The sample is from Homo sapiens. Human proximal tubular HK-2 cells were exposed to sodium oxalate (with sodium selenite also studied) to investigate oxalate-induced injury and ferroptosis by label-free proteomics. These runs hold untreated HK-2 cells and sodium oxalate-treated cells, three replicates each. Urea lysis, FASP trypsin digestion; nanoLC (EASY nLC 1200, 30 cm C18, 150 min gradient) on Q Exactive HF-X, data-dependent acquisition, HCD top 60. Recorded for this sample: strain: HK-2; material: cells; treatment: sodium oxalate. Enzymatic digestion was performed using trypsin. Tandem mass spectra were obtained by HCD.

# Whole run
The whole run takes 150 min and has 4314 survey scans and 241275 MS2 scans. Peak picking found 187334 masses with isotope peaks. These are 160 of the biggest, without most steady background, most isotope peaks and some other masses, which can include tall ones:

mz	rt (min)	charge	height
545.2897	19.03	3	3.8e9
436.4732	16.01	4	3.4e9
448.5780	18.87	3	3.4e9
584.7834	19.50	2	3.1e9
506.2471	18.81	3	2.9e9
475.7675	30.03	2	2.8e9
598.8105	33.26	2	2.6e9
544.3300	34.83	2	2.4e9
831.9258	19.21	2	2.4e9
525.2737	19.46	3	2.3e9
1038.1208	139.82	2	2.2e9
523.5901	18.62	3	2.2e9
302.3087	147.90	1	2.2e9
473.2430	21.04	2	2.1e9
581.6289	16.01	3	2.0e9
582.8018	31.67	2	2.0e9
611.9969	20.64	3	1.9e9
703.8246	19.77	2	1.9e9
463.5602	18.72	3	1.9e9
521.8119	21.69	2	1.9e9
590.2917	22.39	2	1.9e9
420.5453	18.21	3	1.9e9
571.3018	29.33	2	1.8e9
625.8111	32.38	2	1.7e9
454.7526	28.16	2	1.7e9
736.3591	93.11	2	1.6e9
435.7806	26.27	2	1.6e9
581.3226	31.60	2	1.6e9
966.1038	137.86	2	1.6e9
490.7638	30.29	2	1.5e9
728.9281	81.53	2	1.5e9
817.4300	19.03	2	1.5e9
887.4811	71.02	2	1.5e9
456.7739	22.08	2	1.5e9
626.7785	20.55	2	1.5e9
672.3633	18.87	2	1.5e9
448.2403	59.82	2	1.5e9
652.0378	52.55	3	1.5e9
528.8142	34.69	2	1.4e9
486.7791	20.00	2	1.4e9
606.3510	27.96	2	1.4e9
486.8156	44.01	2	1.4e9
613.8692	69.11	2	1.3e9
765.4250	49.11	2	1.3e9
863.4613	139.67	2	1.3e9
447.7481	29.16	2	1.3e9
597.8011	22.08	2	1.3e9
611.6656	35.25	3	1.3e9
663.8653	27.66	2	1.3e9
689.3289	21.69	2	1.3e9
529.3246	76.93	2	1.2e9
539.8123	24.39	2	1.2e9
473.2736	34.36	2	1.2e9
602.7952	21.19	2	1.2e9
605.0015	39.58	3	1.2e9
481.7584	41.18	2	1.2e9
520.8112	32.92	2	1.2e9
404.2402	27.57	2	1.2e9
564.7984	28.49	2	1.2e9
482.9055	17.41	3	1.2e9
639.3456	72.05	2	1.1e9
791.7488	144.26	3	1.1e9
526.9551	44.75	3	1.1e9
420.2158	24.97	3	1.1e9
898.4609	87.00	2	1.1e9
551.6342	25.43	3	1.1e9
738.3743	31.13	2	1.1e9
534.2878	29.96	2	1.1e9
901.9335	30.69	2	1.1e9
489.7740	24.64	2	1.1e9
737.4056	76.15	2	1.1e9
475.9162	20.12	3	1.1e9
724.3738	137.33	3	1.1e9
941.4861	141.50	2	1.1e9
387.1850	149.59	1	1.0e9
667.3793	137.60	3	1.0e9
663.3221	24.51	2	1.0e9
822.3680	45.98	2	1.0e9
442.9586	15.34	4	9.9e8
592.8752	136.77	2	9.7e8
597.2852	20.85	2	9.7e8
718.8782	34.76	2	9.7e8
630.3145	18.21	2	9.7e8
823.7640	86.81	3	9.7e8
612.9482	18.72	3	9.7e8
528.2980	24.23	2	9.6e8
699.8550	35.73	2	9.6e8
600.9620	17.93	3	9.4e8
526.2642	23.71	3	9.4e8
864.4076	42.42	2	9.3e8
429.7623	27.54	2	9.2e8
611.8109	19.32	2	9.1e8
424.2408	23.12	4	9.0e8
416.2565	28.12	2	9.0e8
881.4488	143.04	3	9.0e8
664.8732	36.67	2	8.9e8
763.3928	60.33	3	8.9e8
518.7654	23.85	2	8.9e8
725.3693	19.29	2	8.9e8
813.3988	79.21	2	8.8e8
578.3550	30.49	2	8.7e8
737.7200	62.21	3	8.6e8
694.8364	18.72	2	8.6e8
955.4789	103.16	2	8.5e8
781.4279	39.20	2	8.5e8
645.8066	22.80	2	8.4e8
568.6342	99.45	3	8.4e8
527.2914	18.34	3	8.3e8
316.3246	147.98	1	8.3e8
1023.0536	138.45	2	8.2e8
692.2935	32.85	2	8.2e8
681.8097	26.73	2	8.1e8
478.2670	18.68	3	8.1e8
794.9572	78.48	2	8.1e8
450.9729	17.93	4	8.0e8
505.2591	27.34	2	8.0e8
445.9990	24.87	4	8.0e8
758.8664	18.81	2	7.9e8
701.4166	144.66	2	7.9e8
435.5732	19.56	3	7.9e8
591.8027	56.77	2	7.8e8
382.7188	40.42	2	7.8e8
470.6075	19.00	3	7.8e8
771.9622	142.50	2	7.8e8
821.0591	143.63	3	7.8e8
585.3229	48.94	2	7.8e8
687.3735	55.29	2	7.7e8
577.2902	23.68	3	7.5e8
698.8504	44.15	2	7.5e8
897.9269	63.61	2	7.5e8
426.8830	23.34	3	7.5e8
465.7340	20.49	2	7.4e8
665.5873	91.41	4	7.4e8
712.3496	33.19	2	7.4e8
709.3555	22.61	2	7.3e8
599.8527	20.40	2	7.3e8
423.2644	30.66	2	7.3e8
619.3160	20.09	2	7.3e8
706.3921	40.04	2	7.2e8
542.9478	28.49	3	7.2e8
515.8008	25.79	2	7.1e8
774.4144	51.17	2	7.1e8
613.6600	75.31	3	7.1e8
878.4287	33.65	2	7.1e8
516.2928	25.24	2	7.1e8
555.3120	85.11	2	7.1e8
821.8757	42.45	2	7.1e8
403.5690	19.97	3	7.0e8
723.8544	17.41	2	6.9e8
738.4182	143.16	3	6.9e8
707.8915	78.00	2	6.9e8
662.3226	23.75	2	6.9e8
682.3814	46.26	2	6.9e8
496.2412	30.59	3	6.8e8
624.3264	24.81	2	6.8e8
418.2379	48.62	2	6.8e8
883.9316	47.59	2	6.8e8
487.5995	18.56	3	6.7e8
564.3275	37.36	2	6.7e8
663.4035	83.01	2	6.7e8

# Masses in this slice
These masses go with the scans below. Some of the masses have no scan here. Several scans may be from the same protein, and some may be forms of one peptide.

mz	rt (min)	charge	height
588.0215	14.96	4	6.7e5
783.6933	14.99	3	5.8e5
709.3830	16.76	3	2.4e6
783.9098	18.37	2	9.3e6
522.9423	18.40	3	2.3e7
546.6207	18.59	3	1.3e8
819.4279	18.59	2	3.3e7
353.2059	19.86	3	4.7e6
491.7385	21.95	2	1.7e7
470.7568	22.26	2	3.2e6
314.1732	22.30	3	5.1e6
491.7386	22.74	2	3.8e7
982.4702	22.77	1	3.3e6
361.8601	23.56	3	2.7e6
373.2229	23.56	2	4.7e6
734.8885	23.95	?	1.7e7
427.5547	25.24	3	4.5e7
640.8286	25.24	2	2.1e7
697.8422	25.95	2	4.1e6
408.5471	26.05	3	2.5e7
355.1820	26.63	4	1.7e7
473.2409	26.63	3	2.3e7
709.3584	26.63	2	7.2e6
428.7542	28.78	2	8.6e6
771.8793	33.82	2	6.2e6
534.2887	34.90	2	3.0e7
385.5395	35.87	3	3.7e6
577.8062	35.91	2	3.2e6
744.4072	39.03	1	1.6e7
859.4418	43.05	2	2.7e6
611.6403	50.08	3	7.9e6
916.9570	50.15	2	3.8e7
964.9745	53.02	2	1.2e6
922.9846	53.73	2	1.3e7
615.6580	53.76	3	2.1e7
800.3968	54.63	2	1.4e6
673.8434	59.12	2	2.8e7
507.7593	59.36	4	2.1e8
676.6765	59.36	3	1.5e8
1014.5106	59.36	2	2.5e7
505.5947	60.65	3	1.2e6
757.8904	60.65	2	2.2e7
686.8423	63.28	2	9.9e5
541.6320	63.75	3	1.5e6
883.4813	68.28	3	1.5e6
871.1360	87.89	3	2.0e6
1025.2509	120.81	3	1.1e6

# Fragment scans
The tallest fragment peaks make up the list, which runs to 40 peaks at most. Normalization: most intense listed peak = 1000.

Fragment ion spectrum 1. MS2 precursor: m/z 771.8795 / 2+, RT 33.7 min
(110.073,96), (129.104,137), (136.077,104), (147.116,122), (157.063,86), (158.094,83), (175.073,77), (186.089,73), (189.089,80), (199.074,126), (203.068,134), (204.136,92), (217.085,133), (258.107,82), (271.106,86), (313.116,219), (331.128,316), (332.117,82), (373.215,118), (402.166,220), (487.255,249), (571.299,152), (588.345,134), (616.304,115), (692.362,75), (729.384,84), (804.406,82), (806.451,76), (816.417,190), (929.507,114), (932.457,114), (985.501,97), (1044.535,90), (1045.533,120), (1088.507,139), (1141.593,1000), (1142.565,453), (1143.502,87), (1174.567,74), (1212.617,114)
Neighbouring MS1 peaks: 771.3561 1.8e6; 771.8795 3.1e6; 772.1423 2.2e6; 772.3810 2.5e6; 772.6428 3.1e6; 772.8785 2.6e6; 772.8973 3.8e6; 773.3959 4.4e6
Peaks accounted for:
y1-H2O+	129.104
y1+	147.116
internal NA-CO	158.094
internal NA	186.089
a2+	189.089
b2-H2O+	199.074
y2+	204.136
b2+	217.085
b3-H2O+	313.116
b3+	331.128
b4+	402.166
y5+	487.255
y11++	571.299
y6+	616.304
y7+	729.384
y8+	816.417
y9+	929.507
y10+	1044.535
y11+	1141.593
y12+	1212.617
Ranking:
1) DTNAPDLSLEGPEGK: 99%
Source protein: Neuroblast differentiation-associated protein AHNAK (AHNAK, Q09666)

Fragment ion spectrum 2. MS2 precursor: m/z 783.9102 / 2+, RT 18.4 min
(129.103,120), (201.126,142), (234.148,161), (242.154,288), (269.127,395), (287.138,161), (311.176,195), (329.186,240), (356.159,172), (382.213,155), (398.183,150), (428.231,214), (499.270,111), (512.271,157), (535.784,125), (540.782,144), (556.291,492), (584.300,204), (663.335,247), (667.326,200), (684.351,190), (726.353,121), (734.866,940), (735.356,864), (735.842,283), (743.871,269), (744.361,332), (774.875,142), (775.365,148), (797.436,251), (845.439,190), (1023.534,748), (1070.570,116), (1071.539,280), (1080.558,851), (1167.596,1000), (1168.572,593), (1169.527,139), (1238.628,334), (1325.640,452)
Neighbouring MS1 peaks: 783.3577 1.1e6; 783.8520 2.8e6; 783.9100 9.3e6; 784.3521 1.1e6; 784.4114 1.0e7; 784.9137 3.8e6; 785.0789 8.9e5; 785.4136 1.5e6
Peaks accounted for:
y1-H2O+	129.103
internal IS	201.126
y2+	234.148
b3+	242.154
b4-H2O+	311.176
b4+	329.186
b5-H2O+	382.213
y4+	428.231
y5+	499.270
y10++	512.271
y11++	540.782
y6+	556.291
y12++	584.300
y14++	663.335
y7+	684.351
y8+	797.436
y10+	1023.534
y11+	1080.558
y12+	1167.596
y13+	1238.628
Ranking:
1) GAISASGPELQGAGHSK: 99%
Source protein: Neuroblast differentiation-associated protein AHNAK (AHNAK, Q09666)

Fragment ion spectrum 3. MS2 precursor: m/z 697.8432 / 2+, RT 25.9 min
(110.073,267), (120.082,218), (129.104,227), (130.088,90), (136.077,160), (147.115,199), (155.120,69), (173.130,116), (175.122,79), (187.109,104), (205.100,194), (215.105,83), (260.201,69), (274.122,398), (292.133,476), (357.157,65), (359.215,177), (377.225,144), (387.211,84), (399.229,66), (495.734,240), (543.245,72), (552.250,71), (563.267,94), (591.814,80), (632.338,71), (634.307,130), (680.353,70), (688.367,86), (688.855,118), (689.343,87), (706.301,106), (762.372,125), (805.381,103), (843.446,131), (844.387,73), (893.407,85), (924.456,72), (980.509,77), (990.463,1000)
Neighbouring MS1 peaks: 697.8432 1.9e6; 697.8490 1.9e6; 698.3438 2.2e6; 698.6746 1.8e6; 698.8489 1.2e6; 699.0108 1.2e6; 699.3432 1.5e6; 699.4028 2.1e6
Peaks accounted for:
imm H	110.073
y1-H2O+	129.104
y1-NH3+	130.088
y1+	147.115
a2+	187.109
b2+	215.105
y2+	260.201
b5+	552.250
precursor-NH3++	689.343
y7+	843.446
y8+	980.509
Ranking:
1) DVEAHGPEWNLK: 70%
2) none of these: 30%
Source protein: Neuroblast differentiation-associated protein AHNAK (AHNAK, Q09666), if the peptide is right

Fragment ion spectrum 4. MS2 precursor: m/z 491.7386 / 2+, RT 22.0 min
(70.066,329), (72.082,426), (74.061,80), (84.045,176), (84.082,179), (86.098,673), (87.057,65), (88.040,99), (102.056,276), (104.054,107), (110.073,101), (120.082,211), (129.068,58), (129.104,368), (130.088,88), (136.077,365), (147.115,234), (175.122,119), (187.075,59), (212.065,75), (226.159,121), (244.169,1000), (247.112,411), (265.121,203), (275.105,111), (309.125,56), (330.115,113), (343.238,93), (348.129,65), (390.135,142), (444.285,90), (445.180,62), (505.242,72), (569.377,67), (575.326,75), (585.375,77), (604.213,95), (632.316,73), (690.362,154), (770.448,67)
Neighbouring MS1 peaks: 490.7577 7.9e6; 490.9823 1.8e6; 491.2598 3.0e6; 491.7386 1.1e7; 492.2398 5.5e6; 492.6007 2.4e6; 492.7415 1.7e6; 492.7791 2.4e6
Peaks accounted for:
imm P	70.066
imm V	72.082
imm T	74.061
imm E-H2O	84.045
imm K-NH3	84.082
imm D	88.040
a1+	102.056
imm M	104.054
y1-H2O+	129.104
y1-NH3+	130.088
imm Y	136.077
y1+	147.115
y2-H2O+	226.159
y2+	244.169
a2+	265.121
b2-H2O+	275.105
internal DMT-H2O	330.115
y3+	343.238
internal DMT	348.129
b3-H2O+	390.135
y4+	444.285
y5+	575.326
y6+	690.362
Ranking:
1) EYDMTVPK: 99%
Source protein: Neuroblast differentiation-associated protein AHNAK (AHNAK, Q09666)

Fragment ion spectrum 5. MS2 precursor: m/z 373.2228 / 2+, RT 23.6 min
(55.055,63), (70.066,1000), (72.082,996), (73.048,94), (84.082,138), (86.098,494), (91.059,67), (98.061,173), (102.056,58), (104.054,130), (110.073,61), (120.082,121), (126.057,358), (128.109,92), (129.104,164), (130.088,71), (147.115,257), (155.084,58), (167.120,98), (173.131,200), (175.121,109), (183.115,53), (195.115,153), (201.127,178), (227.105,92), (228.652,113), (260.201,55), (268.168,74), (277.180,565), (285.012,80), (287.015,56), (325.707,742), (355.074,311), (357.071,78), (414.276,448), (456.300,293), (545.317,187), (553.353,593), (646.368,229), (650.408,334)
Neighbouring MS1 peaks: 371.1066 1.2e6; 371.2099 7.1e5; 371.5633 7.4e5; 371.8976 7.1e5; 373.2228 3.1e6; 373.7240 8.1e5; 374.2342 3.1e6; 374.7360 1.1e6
Peaks accounted for:
imm P	70.066
imm V	72.082
imm K-NH3	84.082
imm L/I	86.098
imm M	104.054
y1-H2O+	129.104
y1-NH3+	130.088
y1+	147.115
internal PG	155.084
a2+	173.131
b2-H2O+	183.115
b2+	201.127
y2+	260.201
internal PGI	268.168
y4+	414.276
y5+	545.317
y6+	646.368
Ranking:
1) VTMPGIK: 99%
Source protein: Neuroblast differentiation-associated protein AHNAK (AHNAK, Q09666)

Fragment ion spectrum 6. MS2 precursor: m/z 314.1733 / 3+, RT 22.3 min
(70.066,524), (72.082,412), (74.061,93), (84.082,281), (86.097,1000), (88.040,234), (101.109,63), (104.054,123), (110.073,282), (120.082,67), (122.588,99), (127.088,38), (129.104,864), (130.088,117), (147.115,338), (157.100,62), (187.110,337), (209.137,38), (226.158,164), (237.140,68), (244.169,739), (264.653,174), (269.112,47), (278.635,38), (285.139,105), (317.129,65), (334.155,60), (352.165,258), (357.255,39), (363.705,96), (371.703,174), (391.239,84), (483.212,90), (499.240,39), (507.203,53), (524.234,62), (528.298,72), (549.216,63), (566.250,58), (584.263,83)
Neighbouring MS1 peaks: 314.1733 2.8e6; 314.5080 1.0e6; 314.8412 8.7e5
Peaks accounted for:
imm P	70.066
imm V	72.082
y1++	74.061
imm K-NH3	84.082
imm L/I	86.097
a1+	88.040
imm K	101.109
imm M	104.054
imm H	110.073
y2++	122.588
y1-H2O+	129.104
y1-NH3+	130.088
y1+	147.115
a2+	187.110
y2-H2O+	226.158
internal VH	237.140
y2+	244.169
internal HM	269.112
b3-H2O+	334.155
b3+	352.165
y3+	357.255
y6++	363.705
b4+	483.212
b5-H2O+	566.250
b5+	584.263
Ranking:
1) DVHMTLPK: 99%
Source protein: Neuroblast differentiation-associated protein AHNAK (AHNAK, Q09666)

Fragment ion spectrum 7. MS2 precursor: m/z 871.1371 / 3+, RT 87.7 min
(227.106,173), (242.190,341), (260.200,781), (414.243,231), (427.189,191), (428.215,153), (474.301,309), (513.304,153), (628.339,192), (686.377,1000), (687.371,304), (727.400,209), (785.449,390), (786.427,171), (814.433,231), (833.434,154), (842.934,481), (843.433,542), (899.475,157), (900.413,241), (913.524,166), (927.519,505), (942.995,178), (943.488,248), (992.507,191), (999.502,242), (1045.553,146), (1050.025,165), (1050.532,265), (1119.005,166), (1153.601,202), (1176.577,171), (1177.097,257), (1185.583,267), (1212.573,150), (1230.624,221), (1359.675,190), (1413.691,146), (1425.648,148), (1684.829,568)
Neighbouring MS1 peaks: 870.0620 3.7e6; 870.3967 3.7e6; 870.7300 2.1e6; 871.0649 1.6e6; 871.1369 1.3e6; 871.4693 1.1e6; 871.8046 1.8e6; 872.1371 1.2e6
Peaks accounted for:
b2+	242.190
y2+	260.200
b4+	414.243
y4+	474.301
b5+	513.304
b6+	628.339
y6+	686.377
b7+	727.400
y7+	785.449
b8+	814.433
y23+++	833.434
y15++	842.934
y15++ isotope	843.433
y16++	899.475
y8+	913.524
b9+	927.519
y17++	942.995
y17++ isotope	943.488
y18++	992.507
y19++	1050.025
y19++ isotope	1050.532
b11+	1153.601
b22++	1176.577
y22-NH3++	1177.097
y22++	1185.583
y11+	1230.624
y12+	1359.675
y15+	1684.829
Ranking:
1) LKGDVDVSLPEVEGEMKVPDVDIK: 99%
Source protein: Neuroblast differentiation-associated protein AHNAK (AHNAK, Q09666)

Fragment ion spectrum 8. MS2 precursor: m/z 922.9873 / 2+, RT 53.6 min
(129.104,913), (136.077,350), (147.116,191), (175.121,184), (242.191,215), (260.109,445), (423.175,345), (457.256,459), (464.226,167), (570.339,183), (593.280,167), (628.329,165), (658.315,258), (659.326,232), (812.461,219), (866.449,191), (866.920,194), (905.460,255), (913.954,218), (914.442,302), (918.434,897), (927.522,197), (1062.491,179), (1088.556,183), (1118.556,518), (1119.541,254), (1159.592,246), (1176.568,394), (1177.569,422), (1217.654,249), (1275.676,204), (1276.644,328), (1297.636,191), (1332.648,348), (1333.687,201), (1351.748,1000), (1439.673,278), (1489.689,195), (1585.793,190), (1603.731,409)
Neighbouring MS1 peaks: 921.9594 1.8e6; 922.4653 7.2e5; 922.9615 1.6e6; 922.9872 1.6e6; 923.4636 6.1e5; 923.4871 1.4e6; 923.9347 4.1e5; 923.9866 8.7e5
Against scan 7, this peptide measures about 766.43 Da lighter. The peaks in common include scan 7's b2+, b6+ and b9+.
Peaks accounted for:
y1-H2O+	129.104
y1+	147.116
b2+	242.191
y4+	464.226
b6+	628.329
y12-NH3++	658.315
y16++	866.449
precursor-H2O++	913.954
precursor-NH3++	914.442
y8+	918.434
b9+	927.522
y10+	1118.556
y12+	1332.648
y15+	1603.731
Ranking:
1) LKGDVDVSLPEVEGEMK: 90%
Source protein: Neuroblast differentiation-associated protein AHNAK (AHNAK, Q09666)

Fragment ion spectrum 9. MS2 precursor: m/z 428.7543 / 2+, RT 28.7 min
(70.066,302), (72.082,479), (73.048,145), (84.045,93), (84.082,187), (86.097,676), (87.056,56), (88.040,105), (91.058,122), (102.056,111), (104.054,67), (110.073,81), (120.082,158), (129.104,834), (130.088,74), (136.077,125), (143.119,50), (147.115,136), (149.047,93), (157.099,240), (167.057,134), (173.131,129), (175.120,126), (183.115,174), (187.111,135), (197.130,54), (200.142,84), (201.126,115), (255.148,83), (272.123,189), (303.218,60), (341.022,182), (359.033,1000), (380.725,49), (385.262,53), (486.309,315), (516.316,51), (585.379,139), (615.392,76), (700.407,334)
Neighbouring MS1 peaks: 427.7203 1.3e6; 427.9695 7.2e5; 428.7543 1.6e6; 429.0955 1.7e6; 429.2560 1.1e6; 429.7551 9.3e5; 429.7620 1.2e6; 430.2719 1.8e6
Peaks accounted for:
imm P	70.066
imm V	72.082
imm L/I	86.097
imm D	88.040
a2+	129.104
b2+	157.099
internal VT-CO	173.131
y1+	175.120
internal VT-H2O	183.115
internal VT	201.126
y2-NH3+	255.148
b3+	272.123
y3+	385.262
y4+	486.309
y5+	585.379
y6+	700.407
Ranking:
1) GVDVTLPR: 99%
Source protein: Neuroblast differentiation-associated protein AHNAK (AHNAK, Q09666)

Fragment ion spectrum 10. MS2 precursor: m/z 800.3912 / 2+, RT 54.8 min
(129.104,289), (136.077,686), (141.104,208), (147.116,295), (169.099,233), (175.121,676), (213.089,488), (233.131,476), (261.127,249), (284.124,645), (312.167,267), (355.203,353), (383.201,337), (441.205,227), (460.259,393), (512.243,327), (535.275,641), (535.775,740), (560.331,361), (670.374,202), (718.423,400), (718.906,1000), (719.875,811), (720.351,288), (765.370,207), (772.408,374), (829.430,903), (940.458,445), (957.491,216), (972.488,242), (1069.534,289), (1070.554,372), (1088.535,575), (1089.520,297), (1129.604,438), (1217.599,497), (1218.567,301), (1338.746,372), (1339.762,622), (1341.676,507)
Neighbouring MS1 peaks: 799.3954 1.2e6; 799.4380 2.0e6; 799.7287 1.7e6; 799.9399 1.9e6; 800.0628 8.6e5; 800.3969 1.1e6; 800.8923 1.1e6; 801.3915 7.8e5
Peaks accounted for:
y1-H2O+	129.104
a2+	141.104
y1+	147.116
b2+	169.099
a4+	355.203
b4+	383.201
internal PDVE	441.205
b5+	512.243
y4+	560.331
y6+	772.408
y7+	829.430
y8-NH3+	940.458
y8+	957.491
y9+	1088.535
Ranking:
1) APDVEMQGPDWNLK: 90%
Source protein: Neuroblast differentiation-associated protein AHNAK (AHNAK, Q09666)

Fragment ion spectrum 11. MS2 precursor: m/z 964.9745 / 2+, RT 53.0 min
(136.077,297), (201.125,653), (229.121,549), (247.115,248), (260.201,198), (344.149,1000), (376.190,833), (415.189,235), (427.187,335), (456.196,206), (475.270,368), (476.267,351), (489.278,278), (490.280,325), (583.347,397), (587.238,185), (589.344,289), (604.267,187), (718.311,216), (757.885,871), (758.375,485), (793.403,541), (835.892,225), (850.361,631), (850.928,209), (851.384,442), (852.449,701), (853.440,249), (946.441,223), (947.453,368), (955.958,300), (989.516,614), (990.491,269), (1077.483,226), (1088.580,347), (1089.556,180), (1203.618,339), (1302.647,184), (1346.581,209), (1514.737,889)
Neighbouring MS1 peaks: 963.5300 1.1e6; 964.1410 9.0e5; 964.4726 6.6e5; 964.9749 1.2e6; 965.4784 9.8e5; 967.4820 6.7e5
Peaks accounted for:
a2+	201.125
b2+	229.121
y2+	260.201
b3+	344.149
b4+	415.189
internal PDVD	427.187
internal GPDW	456.196
y4+	583.347
y13++	757.885
y14++	793.403
y15++	850.928
y7+	852.449
precursor-H2O++	955.958
y8+	989.516
b10+	1077.483
y9+	1088.580
y10+	1203.618
y13+	1514.737
Ranking:
1) DIDAPDVDVHGPDWHLK: 99%
Source protein: Neuroblast differentiation-associated protein AHNAK (AHNAK, Q09666)

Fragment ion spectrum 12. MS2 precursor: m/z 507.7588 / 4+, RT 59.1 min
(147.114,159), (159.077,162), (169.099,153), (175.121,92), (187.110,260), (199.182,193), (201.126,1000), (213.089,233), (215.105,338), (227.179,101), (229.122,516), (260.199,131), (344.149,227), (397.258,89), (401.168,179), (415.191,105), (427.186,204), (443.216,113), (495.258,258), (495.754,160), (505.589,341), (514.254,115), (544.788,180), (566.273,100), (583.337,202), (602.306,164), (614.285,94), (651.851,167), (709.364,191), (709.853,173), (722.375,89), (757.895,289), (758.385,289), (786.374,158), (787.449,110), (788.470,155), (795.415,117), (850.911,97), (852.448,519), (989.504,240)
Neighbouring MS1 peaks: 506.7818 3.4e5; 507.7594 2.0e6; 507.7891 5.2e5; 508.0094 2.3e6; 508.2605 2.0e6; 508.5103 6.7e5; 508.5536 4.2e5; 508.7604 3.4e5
Against scan 11, this peptide measures about 99.07 Da heavier. Shared peaks include scan 11's y2+, y4+, y7+, y8+ and y15++. Shifted by that mass: scan 11's b3+ to 443.216 (b4+ here), b4+ to 514.254 (b5+ here).
Peaks accounted for:
y1+	147.114
a2+	187.110
b2+	215.105
y2+	260.199
internal DID	344.149
y3+	397.258
internal PDVD	427.186
b4+	443.216
y8++	495.258
y13+++	505.589
b5+	514.254
y9++	544.788
y4+	583.337
y10++	602.306
y11++	651.851
y12++	709.364
y6+	795.415
y15++	850.911
y7+	852.448
y8+	989.504
Ranking:
1) VDIDAPDVDVHGPDWHLK: 99%
Source protein: Neuroblast differentiation-associated protein AHNAK (AHNAK, Q09666)

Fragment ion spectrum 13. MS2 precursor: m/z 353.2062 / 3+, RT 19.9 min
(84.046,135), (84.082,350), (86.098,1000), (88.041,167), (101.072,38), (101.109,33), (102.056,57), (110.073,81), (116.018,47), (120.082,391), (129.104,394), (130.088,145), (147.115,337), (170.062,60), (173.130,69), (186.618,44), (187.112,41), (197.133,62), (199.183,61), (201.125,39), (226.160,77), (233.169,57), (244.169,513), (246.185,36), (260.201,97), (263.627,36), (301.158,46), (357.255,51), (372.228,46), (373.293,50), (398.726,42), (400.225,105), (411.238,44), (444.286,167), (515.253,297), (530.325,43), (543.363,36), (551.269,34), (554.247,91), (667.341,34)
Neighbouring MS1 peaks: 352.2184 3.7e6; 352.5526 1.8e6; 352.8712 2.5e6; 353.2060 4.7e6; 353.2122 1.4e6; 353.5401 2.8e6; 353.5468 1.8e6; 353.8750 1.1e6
Peaks accounted for:
imm K-NH3	84.082
imm L/I	86.098
imm D	88.041
a1+	101.109
y1-H2O+	129.104
y1-NH3+	130.088
y1+	147.115
internal SL-CO	173.130
internal VS	187.112
internal SL	201.125
y2-H2O+	226.160
y2+	244.169
b3+	301.158
y3+	357.255
a4+	372.228
b4+	400.225
y4+	444.286
b5+	515.253
y5+	543.363
Ranking:
1) KGDVDVSLPK: 99%
Source protein: Neuroblast differentiation-associated protein AHNAK (AHNAK, Q09666)

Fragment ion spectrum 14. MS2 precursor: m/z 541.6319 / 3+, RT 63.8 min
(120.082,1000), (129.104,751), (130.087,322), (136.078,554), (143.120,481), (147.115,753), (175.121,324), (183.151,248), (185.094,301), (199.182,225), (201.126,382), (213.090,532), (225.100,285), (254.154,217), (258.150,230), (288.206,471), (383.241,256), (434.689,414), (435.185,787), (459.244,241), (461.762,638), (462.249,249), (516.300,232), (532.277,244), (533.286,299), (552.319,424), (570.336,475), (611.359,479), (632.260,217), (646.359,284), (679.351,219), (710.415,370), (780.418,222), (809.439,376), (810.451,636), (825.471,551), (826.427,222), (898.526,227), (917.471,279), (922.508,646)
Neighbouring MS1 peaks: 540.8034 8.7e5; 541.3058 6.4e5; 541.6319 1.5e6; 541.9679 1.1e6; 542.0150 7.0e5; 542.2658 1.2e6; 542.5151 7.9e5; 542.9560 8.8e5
Peaks accounted for:
y1-H2O+	129.104
y1-NH3+	130.087
y1+	147.115
y3+	383.241
y8++	461.762
b5-H2O+	552.319
b5+	570.336
y5+	611.359
y6+	710.415
b7-H2O+	780.418
y7+	825.471
y8+	922.508
Ranking:
1) [Carbamyl]-TPKISMPDVDLHVK: 35%
2) none of these: 65%
Source protein: Neuroblast differentiation-associated protein AHNAK (AHNAK, Q09666), if the peptide is right

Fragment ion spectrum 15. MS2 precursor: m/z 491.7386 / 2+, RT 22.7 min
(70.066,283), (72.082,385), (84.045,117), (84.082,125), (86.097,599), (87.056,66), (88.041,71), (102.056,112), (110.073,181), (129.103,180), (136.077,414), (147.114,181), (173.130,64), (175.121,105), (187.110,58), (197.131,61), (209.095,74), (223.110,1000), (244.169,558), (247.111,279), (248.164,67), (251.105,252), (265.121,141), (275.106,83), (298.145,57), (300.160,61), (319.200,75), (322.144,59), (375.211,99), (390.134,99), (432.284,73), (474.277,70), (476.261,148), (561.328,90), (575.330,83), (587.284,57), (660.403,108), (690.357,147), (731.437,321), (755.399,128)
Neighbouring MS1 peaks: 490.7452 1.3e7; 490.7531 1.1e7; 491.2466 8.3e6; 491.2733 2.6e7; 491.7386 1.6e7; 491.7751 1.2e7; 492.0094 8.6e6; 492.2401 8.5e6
Peaks accounted for:
imm P	70.066
imm V	72.082
imm E-H2O	84.045
imm K-NH3	84.082
imm D	88.041
a1+	102.056
y1-H2O+	129.103
imm Y	136.077
y1+	147.114
y2+	244.169
a2+	265.121
b2-H2O+	275.106
y3+	375.211
b3-H2O+	390.134
y4+	476.261
y5+	575.330
y6+	690.357
Ranking:
1) EYDVTMPK: 99%
Source protein: Neuroblast differentiation-associated protein AHNAK (AHNAK, Q09666)

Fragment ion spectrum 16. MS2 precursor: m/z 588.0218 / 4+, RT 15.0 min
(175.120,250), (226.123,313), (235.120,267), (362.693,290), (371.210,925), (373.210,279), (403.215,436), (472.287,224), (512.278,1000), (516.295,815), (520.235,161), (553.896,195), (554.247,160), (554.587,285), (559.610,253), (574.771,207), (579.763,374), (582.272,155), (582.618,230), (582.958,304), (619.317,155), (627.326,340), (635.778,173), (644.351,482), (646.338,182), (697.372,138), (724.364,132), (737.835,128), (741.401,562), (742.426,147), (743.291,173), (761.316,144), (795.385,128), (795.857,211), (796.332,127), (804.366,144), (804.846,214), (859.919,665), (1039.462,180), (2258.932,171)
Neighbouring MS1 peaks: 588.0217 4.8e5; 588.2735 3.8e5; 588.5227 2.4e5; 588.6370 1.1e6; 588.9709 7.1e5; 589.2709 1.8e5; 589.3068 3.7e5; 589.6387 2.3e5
Peaks accounted for:
y1+	175.120
y6-NH3++	362.693
y6++	371.210
y3+	403.215
y4+	516.295
y5-NH3+	627.326
y12-NH3++	635.778
y5+	644.351
y6-NH3+	724.364
y6+	741.401
b14++	761.316
b15-NH3++	796.332
b7+	804.366
b15++	804.846
Ranking:
1) GMKDDKEEEEDGTGSPQLNNR: 90%
Source protein: Beta-arrestin-1 (ARRB1, P49407)

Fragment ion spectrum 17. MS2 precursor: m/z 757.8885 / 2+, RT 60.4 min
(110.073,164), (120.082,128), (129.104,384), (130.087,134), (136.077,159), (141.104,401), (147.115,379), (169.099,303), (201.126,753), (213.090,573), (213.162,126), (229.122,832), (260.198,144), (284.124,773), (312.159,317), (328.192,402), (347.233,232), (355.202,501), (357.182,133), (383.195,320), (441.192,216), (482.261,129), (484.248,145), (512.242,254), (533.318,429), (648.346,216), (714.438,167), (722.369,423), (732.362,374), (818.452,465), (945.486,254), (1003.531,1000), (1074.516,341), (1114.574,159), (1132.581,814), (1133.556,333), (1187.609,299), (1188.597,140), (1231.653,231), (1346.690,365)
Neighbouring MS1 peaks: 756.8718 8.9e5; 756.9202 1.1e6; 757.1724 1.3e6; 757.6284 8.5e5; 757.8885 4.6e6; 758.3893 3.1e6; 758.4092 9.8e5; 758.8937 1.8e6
Peaks accounted for:
y1-H2O+	129.104
y1-NH3+	130.087
a2+	141.104
y1+	147.115
b2+	169.099
internal SL	201.126
internal PD	213.090
internal VE	229.122
y2+	260.198
b3+	284.124
internal PDV	312.159
y3+	347.233
a4+	355.202
b4+	383.195
a5+	484.248
b5+	512.242
y4+	533.318
y5+	648.346
y13++	722.369
y7+	818.452
y9+	1003.531
y10-H2O+	1114.574
y10+	1132.581
y11+	1231.653
y12+	1346.690
Ranking:
1) APDVEGQGLDWSLK: 99%
Source protein: Neuroblast differentiation-associated protein AHNAK (AHNAK, Q09666)

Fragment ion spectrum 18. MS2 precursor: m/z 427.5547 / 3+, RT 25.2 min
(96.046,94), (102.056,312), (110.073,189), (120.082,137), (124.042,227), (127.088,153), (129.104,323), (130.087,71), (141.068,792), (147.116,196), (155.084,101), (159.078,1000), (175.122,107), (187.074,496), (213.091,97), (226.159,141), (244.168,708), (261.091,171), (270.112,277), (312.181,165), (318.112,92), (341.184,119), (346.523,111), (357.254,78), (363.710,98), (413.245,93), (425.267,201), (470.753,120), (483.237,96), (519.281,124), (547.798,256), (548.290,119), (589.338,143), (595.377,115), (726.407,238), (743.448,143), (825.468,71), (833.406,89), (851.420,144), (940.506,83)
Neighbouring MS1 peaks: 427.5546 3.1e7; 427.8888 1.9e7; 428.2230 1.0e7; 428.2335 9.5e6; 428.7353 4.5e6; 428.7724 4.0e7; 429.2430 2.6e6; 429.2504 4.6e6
Against scan 6, this peptide measures about 340.14 Da heavier. Shared peaks include that scan's y1+, y2+, y3+ and y6++.
Peaks accounted for:
imm E	102.056
imm H	110.073
internal GP-CO	127.088
y1-H2O+	129.104
y1-NH3+	130.087
y1+	147.116
internal GP	155.084
a2+	159.078
b2+	187.074
internal PD	213.091
y2-H2O+	226.159
y2+	244.168
internal GPD	270.112
y9+++	346.523
y3+	357.254
y6++	363.710
y7++	413.245
y8++	470.753
y9++	519.281
y10++	547.798
y5+	589.338
y6+	726.407
y7+	825.468
y8+	940.506
Ranking:
1) GEGPDVHMTLPK: 99%
Source protein: Neuroblast differentiation-associated protein AHNAK (AHNAK, Q09666)

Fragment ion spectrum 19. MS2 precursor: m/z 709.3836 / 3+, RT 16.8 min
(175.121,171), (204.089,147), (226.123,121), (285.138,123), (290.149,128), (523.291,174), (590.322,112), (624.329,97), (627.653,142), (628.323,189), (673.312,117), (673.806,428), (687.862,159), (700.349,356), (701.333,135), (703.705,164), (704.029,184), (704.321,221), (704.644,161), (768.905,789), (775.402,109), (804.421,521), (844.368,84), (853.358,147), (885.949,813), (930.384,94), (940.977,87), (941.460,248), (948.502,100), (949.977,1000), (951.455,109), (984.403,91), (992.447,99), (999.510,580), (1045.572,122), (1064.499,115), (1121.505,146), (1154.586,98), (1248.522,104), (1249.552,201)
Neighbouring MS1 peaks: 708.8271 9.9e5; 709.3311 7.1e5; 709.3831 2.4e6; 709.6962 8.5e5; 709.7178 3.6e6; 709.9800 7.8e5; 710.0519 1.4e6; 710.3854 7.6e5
Peaks accounted for:
y1+	175.121
b5+	590.322
precursor-NH3+++	703.705
y14++	768.905
y7+	775.402
y15++	804.421
y16++	885.949
y17-H2O++	940.977
y17-NH3++	941.460
y17++	949.977
y18++	999.510
y11+	1154.586
Ranking:
1) KVQYAPERPGPQPTAETTR: 90%
Source protein: Beta-arrestin-1 (ARRB1, P49407)

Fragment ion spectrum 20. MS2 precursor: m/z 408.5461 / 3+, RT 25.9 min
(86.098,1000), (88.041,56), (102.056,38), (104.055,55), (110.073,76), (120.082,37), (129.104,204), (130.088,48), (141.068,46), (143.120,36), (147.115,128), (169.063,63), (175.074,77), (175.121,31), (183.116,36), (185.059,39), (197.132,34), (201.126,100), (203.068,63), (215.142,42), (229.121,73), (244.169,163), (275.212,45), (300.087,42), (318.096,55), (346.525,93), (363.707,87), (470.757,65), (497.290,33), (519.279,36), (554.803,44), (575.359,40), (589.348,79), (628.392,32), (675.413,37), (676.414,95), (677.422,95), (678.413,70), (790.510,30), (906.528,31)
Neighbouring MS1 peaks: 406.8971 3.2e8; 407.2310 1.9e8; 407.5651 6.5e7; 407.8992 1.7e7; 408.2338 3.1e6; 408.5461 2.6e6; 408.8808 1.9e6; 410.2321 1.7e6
Against scan 18, this peptide measures about 57.03 Da lighter. Recurring here: scan 18's y1+, y2+, y5+, y6++, y8++, y9++ and y9+++.
Peaks accounted for:
imm L/I	86.098
imm D	88.041
a1+	102.056
imm M	104.055
imm H	110.073
y1-H2O+	129.104
y1-NH3+	130.088
y1+	147.115
b2-H2O+	169.063
internal TL-H2O	197.132
internal TL	215.142
y2+	244.169
y9+++	346.525
y6++	363.707
y8++	470.757
y9++	519.279
y5+	589.348
Ranking:
1) EGPDVHMTLPK: 99%
Source protein: Neuroblast differentiation-associated protein AHNAK (AHNAK, Q09666)

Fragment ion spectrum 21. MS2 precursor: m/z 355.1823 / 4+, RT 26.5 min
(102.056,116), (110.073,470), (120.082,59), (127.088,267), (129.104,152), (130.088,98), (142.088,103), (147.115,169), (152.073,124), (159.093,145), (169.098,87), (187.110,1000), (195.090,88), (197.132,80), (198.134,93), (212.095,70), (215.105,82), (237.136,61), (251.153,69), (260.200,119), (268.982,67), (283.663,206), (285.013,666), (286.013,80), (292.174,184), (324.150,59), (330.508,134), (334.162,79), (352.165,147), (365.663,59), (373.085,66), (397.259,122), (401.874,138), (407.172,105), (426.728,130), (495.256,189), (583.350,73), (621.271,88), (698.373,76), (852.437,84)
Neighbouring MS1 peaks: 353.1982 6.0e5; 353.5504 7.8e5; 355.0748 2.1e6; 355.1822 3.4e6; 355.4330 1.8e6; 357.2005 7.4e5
Compared with scan 11, the neutral mass is about 511.23 Da lighter. Shared peaks include that scan's y2+, y4+ and y7+.
Peaks accounted for:
imm H	110.073
y1-H2O+	129.104
y1-NH3+	130.088
y1+	147.115
imm W	159.093
a2+	187.110
internal HG	195.090
b2+	215.105
internal VH	237.136
internal HL	251.153
y2+	260.200
y4-NH3++	283.663
y4++	292.174
internal WH	324.150
y8+++	330.508
internal DVH	352.165
y3+	397.259
y10+++	401.874
internal HGPD	407.172
y7++	426.728
y8++	495.256
y4+	583.350
y5+	698.373
y7+	852.437
Ranking:
1) DVDVHGPDWHLK: 99%
Source protein: Neuroblast differentiation-associated protein AHNAK (AHNAK, Q09666)

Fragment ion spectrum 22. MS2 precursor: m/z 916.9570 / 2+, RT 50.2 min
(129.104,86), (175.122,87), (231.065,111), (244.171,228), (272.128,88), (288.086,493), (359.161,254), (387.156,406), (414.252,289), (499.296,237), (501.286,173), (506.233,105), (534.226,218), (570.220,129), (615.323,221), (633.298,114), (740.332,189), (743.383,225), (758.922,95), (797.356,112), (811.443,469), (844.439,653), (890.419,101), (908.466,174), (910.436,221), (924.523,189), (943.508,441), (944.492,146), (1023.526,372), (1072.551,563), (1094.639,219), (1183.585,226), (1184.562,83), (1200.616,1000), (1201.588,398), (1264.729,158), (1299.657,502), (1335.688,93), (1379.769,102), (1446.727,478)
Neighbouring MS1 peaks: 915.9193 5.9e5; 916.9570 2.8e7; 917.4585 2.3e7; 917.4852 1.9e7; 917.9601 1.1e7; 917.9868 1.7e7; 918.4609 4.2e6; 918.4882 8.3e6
Peaks accounted for:
y1+	175.122
b2+	231.065
internal DGV	272.128
b3+	288.086
a4+	359.161
b4+	387.156
y4+	414.252
y5+	501.286
a5+	506.233
b5+	534.226
y6+	615.323
b6+	633.298
y7+	743.383
y8+	844.439
y9+	943.508
y10+	1072.551
y11-NH3+	1183.585
y11+	1200.616
Ranking:
1) DDGVFVQEVTQNSPAAR: 99%
Source protein: Neuroblast differentiation-associated protein AHNAK (AHNAK, Q09666)

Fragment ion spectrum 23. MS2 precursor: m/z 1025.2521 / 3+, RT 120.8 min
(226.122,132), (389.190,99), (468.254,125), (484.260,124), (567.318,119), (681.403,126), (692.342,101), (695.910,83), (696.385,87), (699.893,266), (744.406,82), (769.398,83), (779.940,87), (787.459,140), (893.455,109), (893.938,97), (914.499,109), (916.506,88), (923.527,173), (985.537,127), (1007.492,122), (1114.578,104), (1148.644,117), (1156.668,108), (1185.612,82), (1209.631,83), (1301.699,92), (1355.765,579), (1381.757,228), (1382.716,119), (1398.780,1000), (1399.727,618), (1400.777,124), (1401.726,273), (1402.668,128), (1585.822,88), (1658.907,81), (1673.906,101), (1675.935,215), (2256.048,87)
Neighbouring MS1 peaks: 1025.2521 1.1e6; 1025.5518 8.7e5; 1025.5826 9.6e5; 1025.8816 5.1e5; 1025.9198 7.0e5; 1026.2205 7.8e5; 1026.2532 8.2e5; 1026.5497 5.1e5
Peaks accounted for:
b3-NH3+	226.122
y13++	699.893
b16-H2O++	779.940
y7+	787.459
y8+	916.506
b10+	923.527
b12+	1148.644
y12+	1301.699
y13-NH3+	1381.757
y13+	1398.780
b17-NH3+	1658.907
b17+	1675.935
Ranking:
1) GGKPGLTIQAPQLEVSVPSANIEGLEGKLK[Carbamyl]: 35%
2) none of these: 65%
Source protein: Neuroblast differentiation-associated protein AHNAK (AHNAK, Q09666), if the peptide is right

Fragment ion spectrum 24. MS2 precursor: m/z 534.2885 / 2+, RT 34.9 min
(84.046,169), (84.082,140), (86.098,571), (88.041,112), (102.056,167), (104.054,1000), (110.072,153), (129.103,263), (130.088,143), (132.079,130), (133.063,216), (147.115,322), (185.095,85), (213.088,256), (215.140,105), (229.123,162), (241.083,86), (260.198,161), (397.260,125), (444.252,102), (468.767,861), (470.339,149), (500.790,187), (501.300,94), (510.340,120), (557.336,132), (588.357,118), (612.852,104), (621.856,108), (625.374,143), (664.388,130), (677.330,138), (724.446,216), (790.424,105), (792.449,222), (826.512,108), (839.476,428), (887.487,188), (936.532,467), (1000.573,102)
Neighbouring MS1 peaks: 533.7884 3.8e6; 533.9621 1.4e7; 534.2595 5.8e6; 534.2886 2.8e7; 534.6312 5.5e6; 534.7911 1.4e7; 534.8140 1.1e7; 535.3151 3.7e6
Peaks accounted for:
imm K-NH3	84.082
imm L/I	86.098
imm D	88.041
imm M	104.054
imm H	110.072
y1-H2O+	129.103
y1-NH3+	130.088
y1+	147.115
internal PD-CO	185.095
internal PD	213.088
internal DL	229.123
y2+	260.198
y3+	397.260
y8++	468.767
y4+	510.340
y5+	625.374
internal PDVDLH	677.330
y6+	724.446
y7+	839.476
y8+	936.532
Ranking:
1) MPDVDLHLK: 99%
Source protein: Neuroblast differentiation-associated protein AHNAK (AHNAK, Q09666)

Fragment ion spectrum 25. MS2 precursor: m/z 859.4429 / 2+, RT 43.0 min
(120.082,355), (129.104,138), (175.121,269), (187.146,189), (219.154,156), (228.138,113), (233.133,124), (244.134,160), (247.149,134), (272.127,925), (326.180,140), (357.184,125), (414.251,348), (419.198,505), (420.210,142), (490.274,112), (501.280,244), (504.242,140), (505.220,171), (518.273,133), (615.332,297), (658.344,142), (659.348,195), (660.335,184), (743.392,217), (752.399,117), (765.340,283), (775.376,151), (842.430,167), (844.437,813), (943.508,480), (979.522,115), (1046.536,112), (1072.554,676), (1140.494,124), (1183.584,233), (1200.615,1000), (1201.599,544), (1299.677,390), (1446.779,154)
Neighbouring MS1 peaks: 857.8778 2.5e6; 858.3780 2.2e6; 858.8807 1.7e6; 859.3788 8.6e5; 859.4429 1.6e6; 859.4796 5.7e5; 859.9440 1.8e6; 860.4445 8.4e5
Against scan 22, the neutral mass is about 115.03 Da lighter. Recurring here: scan 22's y4+, y5+, y6+, y7+, y8+, y9+, y10+ and y11+. Moved by the same mass: scan 22's b4+ to 272.127 (b3+ here), b5+ to 419.198 (b4+ here), b6+ to 518.273 (b5+ here).
Peaks accounted for:
imm F	120.082
y1+	175.121
internal VF-CO	219.154
internal VQ	228.138
a3+	244.134
internal VF	247.149
b3+	272.127
internal VQE	357.184
y4+	414.251
b4+	419.198
a5+	490.274
y5+	501.280
b5+	518.273
y6+	615.332
y7+	743.392
b7+	775.376
y8+	844.437
y9+	943.508
y10+	1072.554
y11-NH3+	1183.584
y11+	1200.615
y12+	1299.677
Ranking:
1) DGVFVQEVTQNSPAAR: 99%
Source protein: Neuroblast differentiation-associated protein AHNAK (AHNAK, Q09666)

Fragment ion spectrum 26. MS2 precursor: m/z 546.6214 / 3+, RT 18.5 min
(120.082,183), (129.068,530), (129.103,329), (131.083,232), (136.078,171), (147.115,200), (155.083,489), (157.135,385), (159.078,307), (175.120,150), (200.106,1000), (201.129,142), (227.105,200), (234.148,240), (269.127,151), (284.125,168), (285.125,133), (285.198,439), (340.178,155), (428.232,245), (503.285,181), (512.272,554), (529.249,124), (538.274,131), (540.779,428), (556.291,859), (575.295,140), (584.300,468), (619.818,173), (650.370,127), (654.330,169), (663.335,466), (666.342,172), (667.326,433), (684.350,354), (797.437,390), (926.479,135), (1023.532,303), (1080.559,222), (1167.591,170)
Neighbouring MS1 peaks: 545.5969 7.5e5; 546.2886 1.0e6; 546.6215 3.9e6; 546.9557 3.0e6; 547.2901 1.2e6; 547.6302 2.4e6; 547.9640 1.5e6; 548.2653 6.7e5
Against scan 2, this peptide measures about 71.04 Da heavier. Shared peaks include that scan's y8+, y10+, y10++, y11+, y11++, y12+, y12++ and y14++.
Peaks accounted for:
b2+	129.068
y1-H2O+	129.103
internal SA-CO	131.083
y1+	147.115
internal GP	155.083
internal SA	159.078
b3+	200.106
internal PE	227.105
y2+	234.148
internal GPE	284.125
y4+	428.232
y10++	512.272
y11++	540.779
y6+	556.291
y12-H2O++	575.295
y12++	584.300
y13++	619.818
y14-H2O++	654.330
y14++	663.335
y7-H2O+	666.342
y7-NH3+	667.326
y7+	684.350
y8+	797.437
y9+	926.479
y10+	1023.532
y11+	1080.559
y12+	1167.591
Ranking:
1) AGAISASGPELQGAGHSK: 99%
Source protein: Neuroblast differentiation-associated protein AHNAK (AHNAK, Q09666)

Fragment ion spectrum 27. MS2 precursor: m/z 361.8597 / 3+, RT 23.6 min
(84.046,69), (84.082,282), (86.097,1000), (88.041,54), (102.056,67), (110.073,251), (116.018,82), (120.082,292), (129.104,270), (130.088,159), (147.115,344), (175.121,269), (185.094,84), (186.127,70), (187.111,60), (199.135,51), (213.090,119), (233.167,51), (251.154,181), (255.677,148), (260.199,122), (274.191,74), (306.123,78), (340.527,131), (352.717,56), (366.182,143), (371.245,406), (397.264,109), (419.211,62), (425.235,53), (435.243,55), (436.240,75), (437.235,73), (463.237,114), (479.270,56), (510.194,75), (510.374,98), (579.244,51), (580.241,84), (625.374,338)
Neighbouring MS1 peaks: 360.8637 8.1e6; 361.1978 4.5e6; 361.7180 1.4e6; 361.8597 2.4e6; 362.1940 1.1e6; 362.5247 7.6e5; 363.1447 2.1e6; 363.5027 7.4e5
Compared with scan 24, this peptide measures about 15.99 Da heavier. Recurring here: scan 24's y1+, y2+, y3+ and y5+.
Peaks accounted for:
imm K-NH3	84.082
imm L/I	86.097
imm D	88.041
imm H	110.073
y1-H2O+	129.104
y1-NH3+	130.088
y1+	147.115
y3++	199.135
y4++	255.677
y2+	260.199
precursor-CH4SO+++	340.527
internal DLH	366.182
y3+	397.264
internal DLHL	479.270
y5+	625.374
Ranking:
1) M[Oxidation]PDVDLHLK: 95%
Source protein: Neuroblast differentiation-associated protein AHNAK (AHNAK, Q09666)

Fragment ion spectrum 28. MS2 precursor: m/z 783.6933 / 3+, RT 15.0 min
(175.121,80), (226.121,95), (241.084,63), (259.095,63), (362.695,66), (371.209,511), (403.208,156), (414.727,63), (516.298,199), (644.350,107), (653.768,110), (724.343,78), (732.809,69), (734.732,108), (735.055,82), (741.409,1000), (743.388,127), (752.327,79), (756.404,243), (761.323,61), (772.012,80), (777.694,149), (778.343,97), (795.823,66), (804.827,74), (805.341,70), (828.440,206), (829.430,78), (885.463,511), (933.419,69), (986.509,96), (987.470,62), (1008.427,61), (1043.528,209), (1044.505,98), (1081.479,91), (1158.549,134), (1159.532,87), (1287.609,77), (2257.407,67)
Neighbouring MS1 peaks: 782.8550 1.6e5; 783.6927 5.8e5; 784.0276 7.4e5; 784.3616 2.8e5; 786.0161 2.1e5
Same neutral mass as scan 16, at another charge and at about the same time. Shared peaks include scan 16's b14++, b15++, y1+, y3+, y4+, y5+, y6+ and y6++.
Peaks accounted for:
y1+	175.121
internal PQ	226.121
internal EE-H2O	241.084
internal EE	259.095
y6-NH3++	362.695
y6++	371.209
y3+	403.208
y7++	414.727
y4+	516.298
y5+	644.350
b11++	653.768
b13++	732.809
y6+	741.409
b14++	761.323
precursor-H2O+++	777.694
b15-H2O++	795.823
b15++	804.827
y7+	828.440
y8+	885.463
b8+	933.419
y9+	986.509
y18-NH3++	1008.427
y10+	1043.528
y11+	1158.549
y12+	1287.609
Ranking:
1) GMKDDKEEEEDGTGSPQLNNR: 99%
Source protein: Beta-arrestin-1 (ARRB1, P49407)

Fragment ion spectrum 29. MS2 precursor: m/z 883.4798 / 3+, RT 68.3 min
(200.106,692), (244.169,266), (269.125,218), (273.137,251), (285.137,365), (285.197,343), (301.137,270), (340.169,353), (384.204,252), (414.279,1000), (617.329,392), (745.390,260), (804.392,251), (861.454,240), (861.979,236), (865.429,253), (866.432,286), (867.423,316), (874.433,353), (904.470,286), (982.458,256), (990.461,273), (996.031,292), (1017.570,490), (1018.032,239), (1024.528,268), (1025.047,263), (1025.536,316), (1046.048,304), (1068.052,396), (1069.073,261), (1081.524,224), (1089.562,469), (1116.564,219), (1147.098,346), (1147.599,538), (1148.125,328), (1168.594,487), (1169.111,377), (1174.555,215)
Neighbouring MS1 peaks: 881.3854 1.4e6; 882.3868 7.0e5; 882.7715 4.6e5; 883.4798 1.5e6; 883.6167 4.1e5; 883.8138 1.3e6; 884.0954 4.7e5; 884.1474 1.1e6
Peaks accounted for:
b3+	200.106
y20++	1046.048
y21++	1089.562
y22-NH3++	1116.564
y23++	1168.594
Ranking:
1) AGAISASGPELQGAGHSKLQVTMPGIK[Carbamyl]: 30%
2) AGAISASGPELQGAGHSK[Carbamyl]LQVTMPGIK: 5%
3) none of these: 65%
Too few site-determining ions to place the modification firmly.
Source protein: Neuroblast differentiation-associated protein AHNAK (AHNAK, Q09666), if the peptide is right

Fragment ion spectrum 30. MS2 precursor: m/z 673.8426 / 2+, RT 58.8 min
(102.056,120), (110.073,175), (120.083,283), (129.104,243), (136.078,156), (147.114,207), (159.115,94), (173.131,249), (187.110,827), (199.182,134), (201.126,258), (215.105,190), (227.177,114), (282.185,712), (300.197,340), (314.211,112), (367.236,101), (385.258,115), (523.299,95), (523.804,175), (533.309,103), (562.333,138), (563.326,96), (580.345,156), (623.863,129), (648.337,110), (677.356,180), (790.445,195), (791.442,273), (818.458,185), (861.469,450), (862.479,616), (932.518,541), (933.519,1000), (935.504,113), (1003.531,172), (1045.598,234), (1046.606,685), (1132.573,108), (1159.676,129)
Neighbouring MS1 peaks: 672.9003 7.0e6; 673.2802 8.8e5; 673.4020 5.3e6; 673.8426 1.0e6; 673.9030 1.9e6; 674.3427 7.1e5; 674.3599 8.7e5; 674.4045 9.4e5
Against scan 17, the neutral mass is about 168.09 Da lighter. Shared peaks include scan 17's y1+, y4+, y5+, y9+ and y10+. Shifted by that mass: scan 17's b4+ to 215.105 (b2+ here).
Peaks accounted for:
imm E	102.056
y1-H2O+	129.104
y1+	147.114
a2+	187.110
b2+	215.105
y4+	533.309
y5+	648.337
y9+	1003.531
y10+	1132.573
Ranking:
1) DVEGQGLDWSLK: 90%
Source protein: Neuroblast differentiation-associated protein AHNAK (AHNAK, Q09666)

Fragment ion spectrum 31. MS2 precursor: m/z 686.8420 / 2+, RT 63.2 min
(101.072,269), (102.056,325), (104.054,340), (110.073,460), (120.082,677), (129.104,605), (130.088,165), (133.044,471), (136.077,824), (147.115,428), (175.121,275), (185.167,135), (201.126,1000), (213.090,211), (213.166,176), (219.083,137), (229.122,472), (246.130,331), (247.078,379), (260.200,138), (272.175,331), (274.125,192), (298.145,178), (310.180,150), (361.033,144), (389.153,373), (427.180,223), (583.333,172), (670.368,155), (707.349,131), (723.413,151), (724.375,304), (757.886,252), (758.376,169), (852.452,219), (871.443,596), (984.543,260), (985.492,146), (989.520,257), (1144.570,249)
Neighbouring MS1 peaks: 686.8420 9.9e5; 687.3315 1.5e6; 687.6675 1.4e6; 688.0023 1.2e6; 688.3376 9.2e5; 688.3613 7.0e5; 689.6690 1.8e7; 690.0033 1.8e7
Peaks accounted for:
imm Q	101.072
imm F	120.082
y1-H2O+	129.104
y1-NH3+	130.088
imm C(cam)	133.044
imm Y	136.077
y1+	147.115
a2+	201.126
b2+	229.122
internal IC[Carbamidomethyl]-CO	246.130
internal IC[Carbamidomethyl]	274.125
y2+	310.180
b3+	389.153
y6-NH3+	707.349
y6+	724.375
y7+	871.443
y9+	1144.570
Ranking:
1) DIC[Carbamidomethyl]LFNTAQYK: 99%
Source protein: Beta-arrestin-1 (ARRB1, P49407)

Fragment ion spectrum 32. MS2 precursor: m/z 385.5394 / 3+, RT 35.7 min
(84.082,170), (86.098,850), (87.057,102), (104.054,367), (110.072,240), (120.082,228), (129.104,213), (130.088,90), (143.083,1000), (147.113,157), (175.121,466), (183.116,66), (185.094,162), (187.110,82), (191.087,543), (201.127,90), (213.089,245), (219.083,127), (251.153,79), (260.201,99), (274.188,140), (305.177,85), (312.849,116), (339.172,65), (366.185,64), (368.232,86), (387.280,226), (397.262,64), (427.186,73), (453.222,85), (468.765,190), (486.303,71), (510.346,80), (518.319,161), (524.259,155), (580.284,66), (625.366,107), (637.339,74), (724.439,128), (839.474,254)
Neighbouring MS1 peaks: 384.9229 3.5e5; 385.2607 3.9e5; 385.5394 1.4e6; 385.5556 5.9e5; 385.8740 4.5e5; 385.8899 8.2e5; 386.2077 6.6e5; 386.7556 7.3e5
Compared with scan 24, the neutral mass is about 87.03 Da heavier. Recurring here: that scan's y1+, y2+, y3+, y4+, y5+, y6+, y7+ and y8++.
Peaks accounted for:
imm K-NH3	84.082
imm L/I	86.098
imm M	104.054
imm H	110.072
y1-H2O+	129.104
y1-NH3+	130.088
y1+	147.113
internal PD-CO	185.094
a2+	191.087
internal PD	213.089
b2+	219.083
internal LH	251.153
y2+	260.201
y8+++	312.849
y3+	397.262
internal PDVD	427.186
y8++	468.765
y4+	510.346
y5+	625.366
y6+	724.439
y7+	839.474
Ranking:
1) SMPDVDLHLK: 99%
Source protein: Neuroblast differentiation-associated protein AHNAK (AHNAK, Q09666)

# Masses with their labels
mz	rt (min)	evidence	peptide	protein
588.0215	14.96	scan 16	GMKDDKEEEEDGTGSPQLNNR	ARRB1
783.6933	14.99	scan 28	GMKDDKEEEEDGTGSPQLNNR	ARRB1
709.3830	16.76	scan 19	KVQYAPERPGPQPTAETTR	ARRB1
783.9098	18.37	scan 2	GAISASGPELQGAGHSK	AHNAK
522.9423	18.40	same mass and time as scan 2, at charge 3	GAISASGPELQGAGHSK	AHNAK
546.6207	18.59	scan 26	AGAISASGPELQGAGHSK	AHNAK
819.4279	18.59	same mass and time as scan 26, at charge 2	AGAISASGPELQGAGHSK	AHNAK
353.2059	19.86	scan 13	KGDVDVSLPK	AHNAK
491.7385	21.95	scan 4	EYDMTVPK	AHNAK
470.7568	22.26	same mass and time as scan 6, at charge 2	DVHMTLPK	AHNAK
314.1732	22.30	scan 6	DVHMTLPK	AHNAK
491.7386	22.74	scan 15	EYDVTMPK	AHNAK
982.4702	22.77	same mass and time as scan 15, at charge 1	EYDVTMPK	AHNAK
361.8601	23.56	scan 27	M[Oxidation]PDVDLHLK	AHNAK
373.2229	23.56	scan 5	VTMPGIK	AHNAK
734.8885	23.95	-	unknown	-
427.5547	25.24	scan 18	GEGPDVHMTLPK	AHNAK
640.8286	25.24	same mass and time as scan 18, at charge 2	GEGPDVHMTLPK	AHNAK
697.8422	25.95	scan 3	DVEAHGPEWNLK (uncertain)	AHNAK, if the peptide is right
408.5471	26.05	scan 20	EGPDVHMTLPK	AHNAK
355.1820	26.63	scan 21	DVDVHGPDWHLK	AHNAK
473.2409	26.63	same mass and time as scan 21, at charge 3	DVDVHGPDWHLK	AHNAK
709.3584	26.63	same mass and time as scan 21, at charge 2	DVDVHGPDWHLK	AHNAK
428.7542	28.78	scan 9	GVDVTLPR	AHNAK
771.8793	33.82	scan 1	DTNAPDLSLEGPEGK	AHNAK
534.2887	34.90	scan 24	MPDVDLHLK	AHNAK
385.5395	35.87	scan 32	SMPDVDLHLK	AHNAK
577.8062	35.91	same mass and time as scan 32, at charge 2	SMPDVDLHLK	AHNAK
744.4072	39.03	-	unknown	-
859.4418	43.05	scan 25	DGVFVQEVTQNSPAAR	AHNAK
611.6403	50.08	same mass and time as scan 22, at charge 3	DDGVFVQEVTQNSPAAR	AHNAK
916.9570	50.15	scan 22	DDGVFVQEVTQNSPAAR	AHNAK
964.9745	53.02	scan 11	DIDAPDVDVHGPDWHLK	AHNAK
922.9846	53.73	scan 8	LKGDVDVSLPEVEGEMK	AHNAK
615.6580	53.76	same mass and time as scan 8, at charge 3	LKGDVDVSLPEVEGEMK	AHNAK
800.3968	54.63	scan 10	APDVEMQGPDWNLK	AHNAK
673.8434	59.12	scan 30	DVEGQGLDWSLK	AHNAK
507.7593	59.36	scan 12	VDIDAPDVDVHGPDWHLK	AHNAK
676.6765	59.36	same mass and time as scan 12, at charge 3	VDIDAPDVDVHGPDWHLK	AHNAK
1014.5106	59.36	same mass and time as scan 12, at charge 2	VDIDAPDVDVHGPDWHLK	AHNAK
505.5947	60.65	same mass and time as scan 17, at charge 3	APDVEGQGLDWSLK	AHNAK
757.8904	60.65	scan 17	APDVEGQGLDWSLK	AHNAK
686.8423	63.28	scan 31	DIC[Carbamidomethyl]LFNTAQYK	ARRB1
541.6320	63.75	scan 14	[Carbamyl]-TPKISMPDVDLHVK (only a guess)	AHNAK, if the peptide is right
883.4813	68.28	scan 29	AGAISASGPELQGAGHSKLQVTMPGIK[Carbamyl] (only a guess)	AHNAK, if the peptide is right
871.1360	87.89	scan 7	LKGDVDVSLPEVEGEMKVPDVDIK	AHNAK
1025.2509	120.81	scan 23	GGKPGLTIQAPQLEVSVPSANIEGLEGKLK[Carbamyl] (only a guess)	AHNAK, if the peptide is right

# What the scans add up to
- Scans 1, 2, 4, 5, 6, 7, 8, 9, 10, 11, 12, 13, 15, 17, 18, 20, 21, 22, 24, 25, 26, 27, 30 and 32: 23 peptides of Neuroblast differentiation-associated protein AHNAK (AHNAK, Q09666). These scans cover residues 29-45, 226-243, 246-252, 586-593, 643-654, 731-748, 819-828, 835-842, 963-970, 984-997, 1035-1049, 1112-1125, 1337-1360 and 2132-2141 of its 5890 residues. Scans 3, 14, 23 and 29 may belong here too.
- Scans 16, 19, 28 and 31: 3 peptides of Beta-arrestin-1 (ARRB1, P49407). These scans cover residues 170-188, 240-250 and 398-418 of its 418 residues.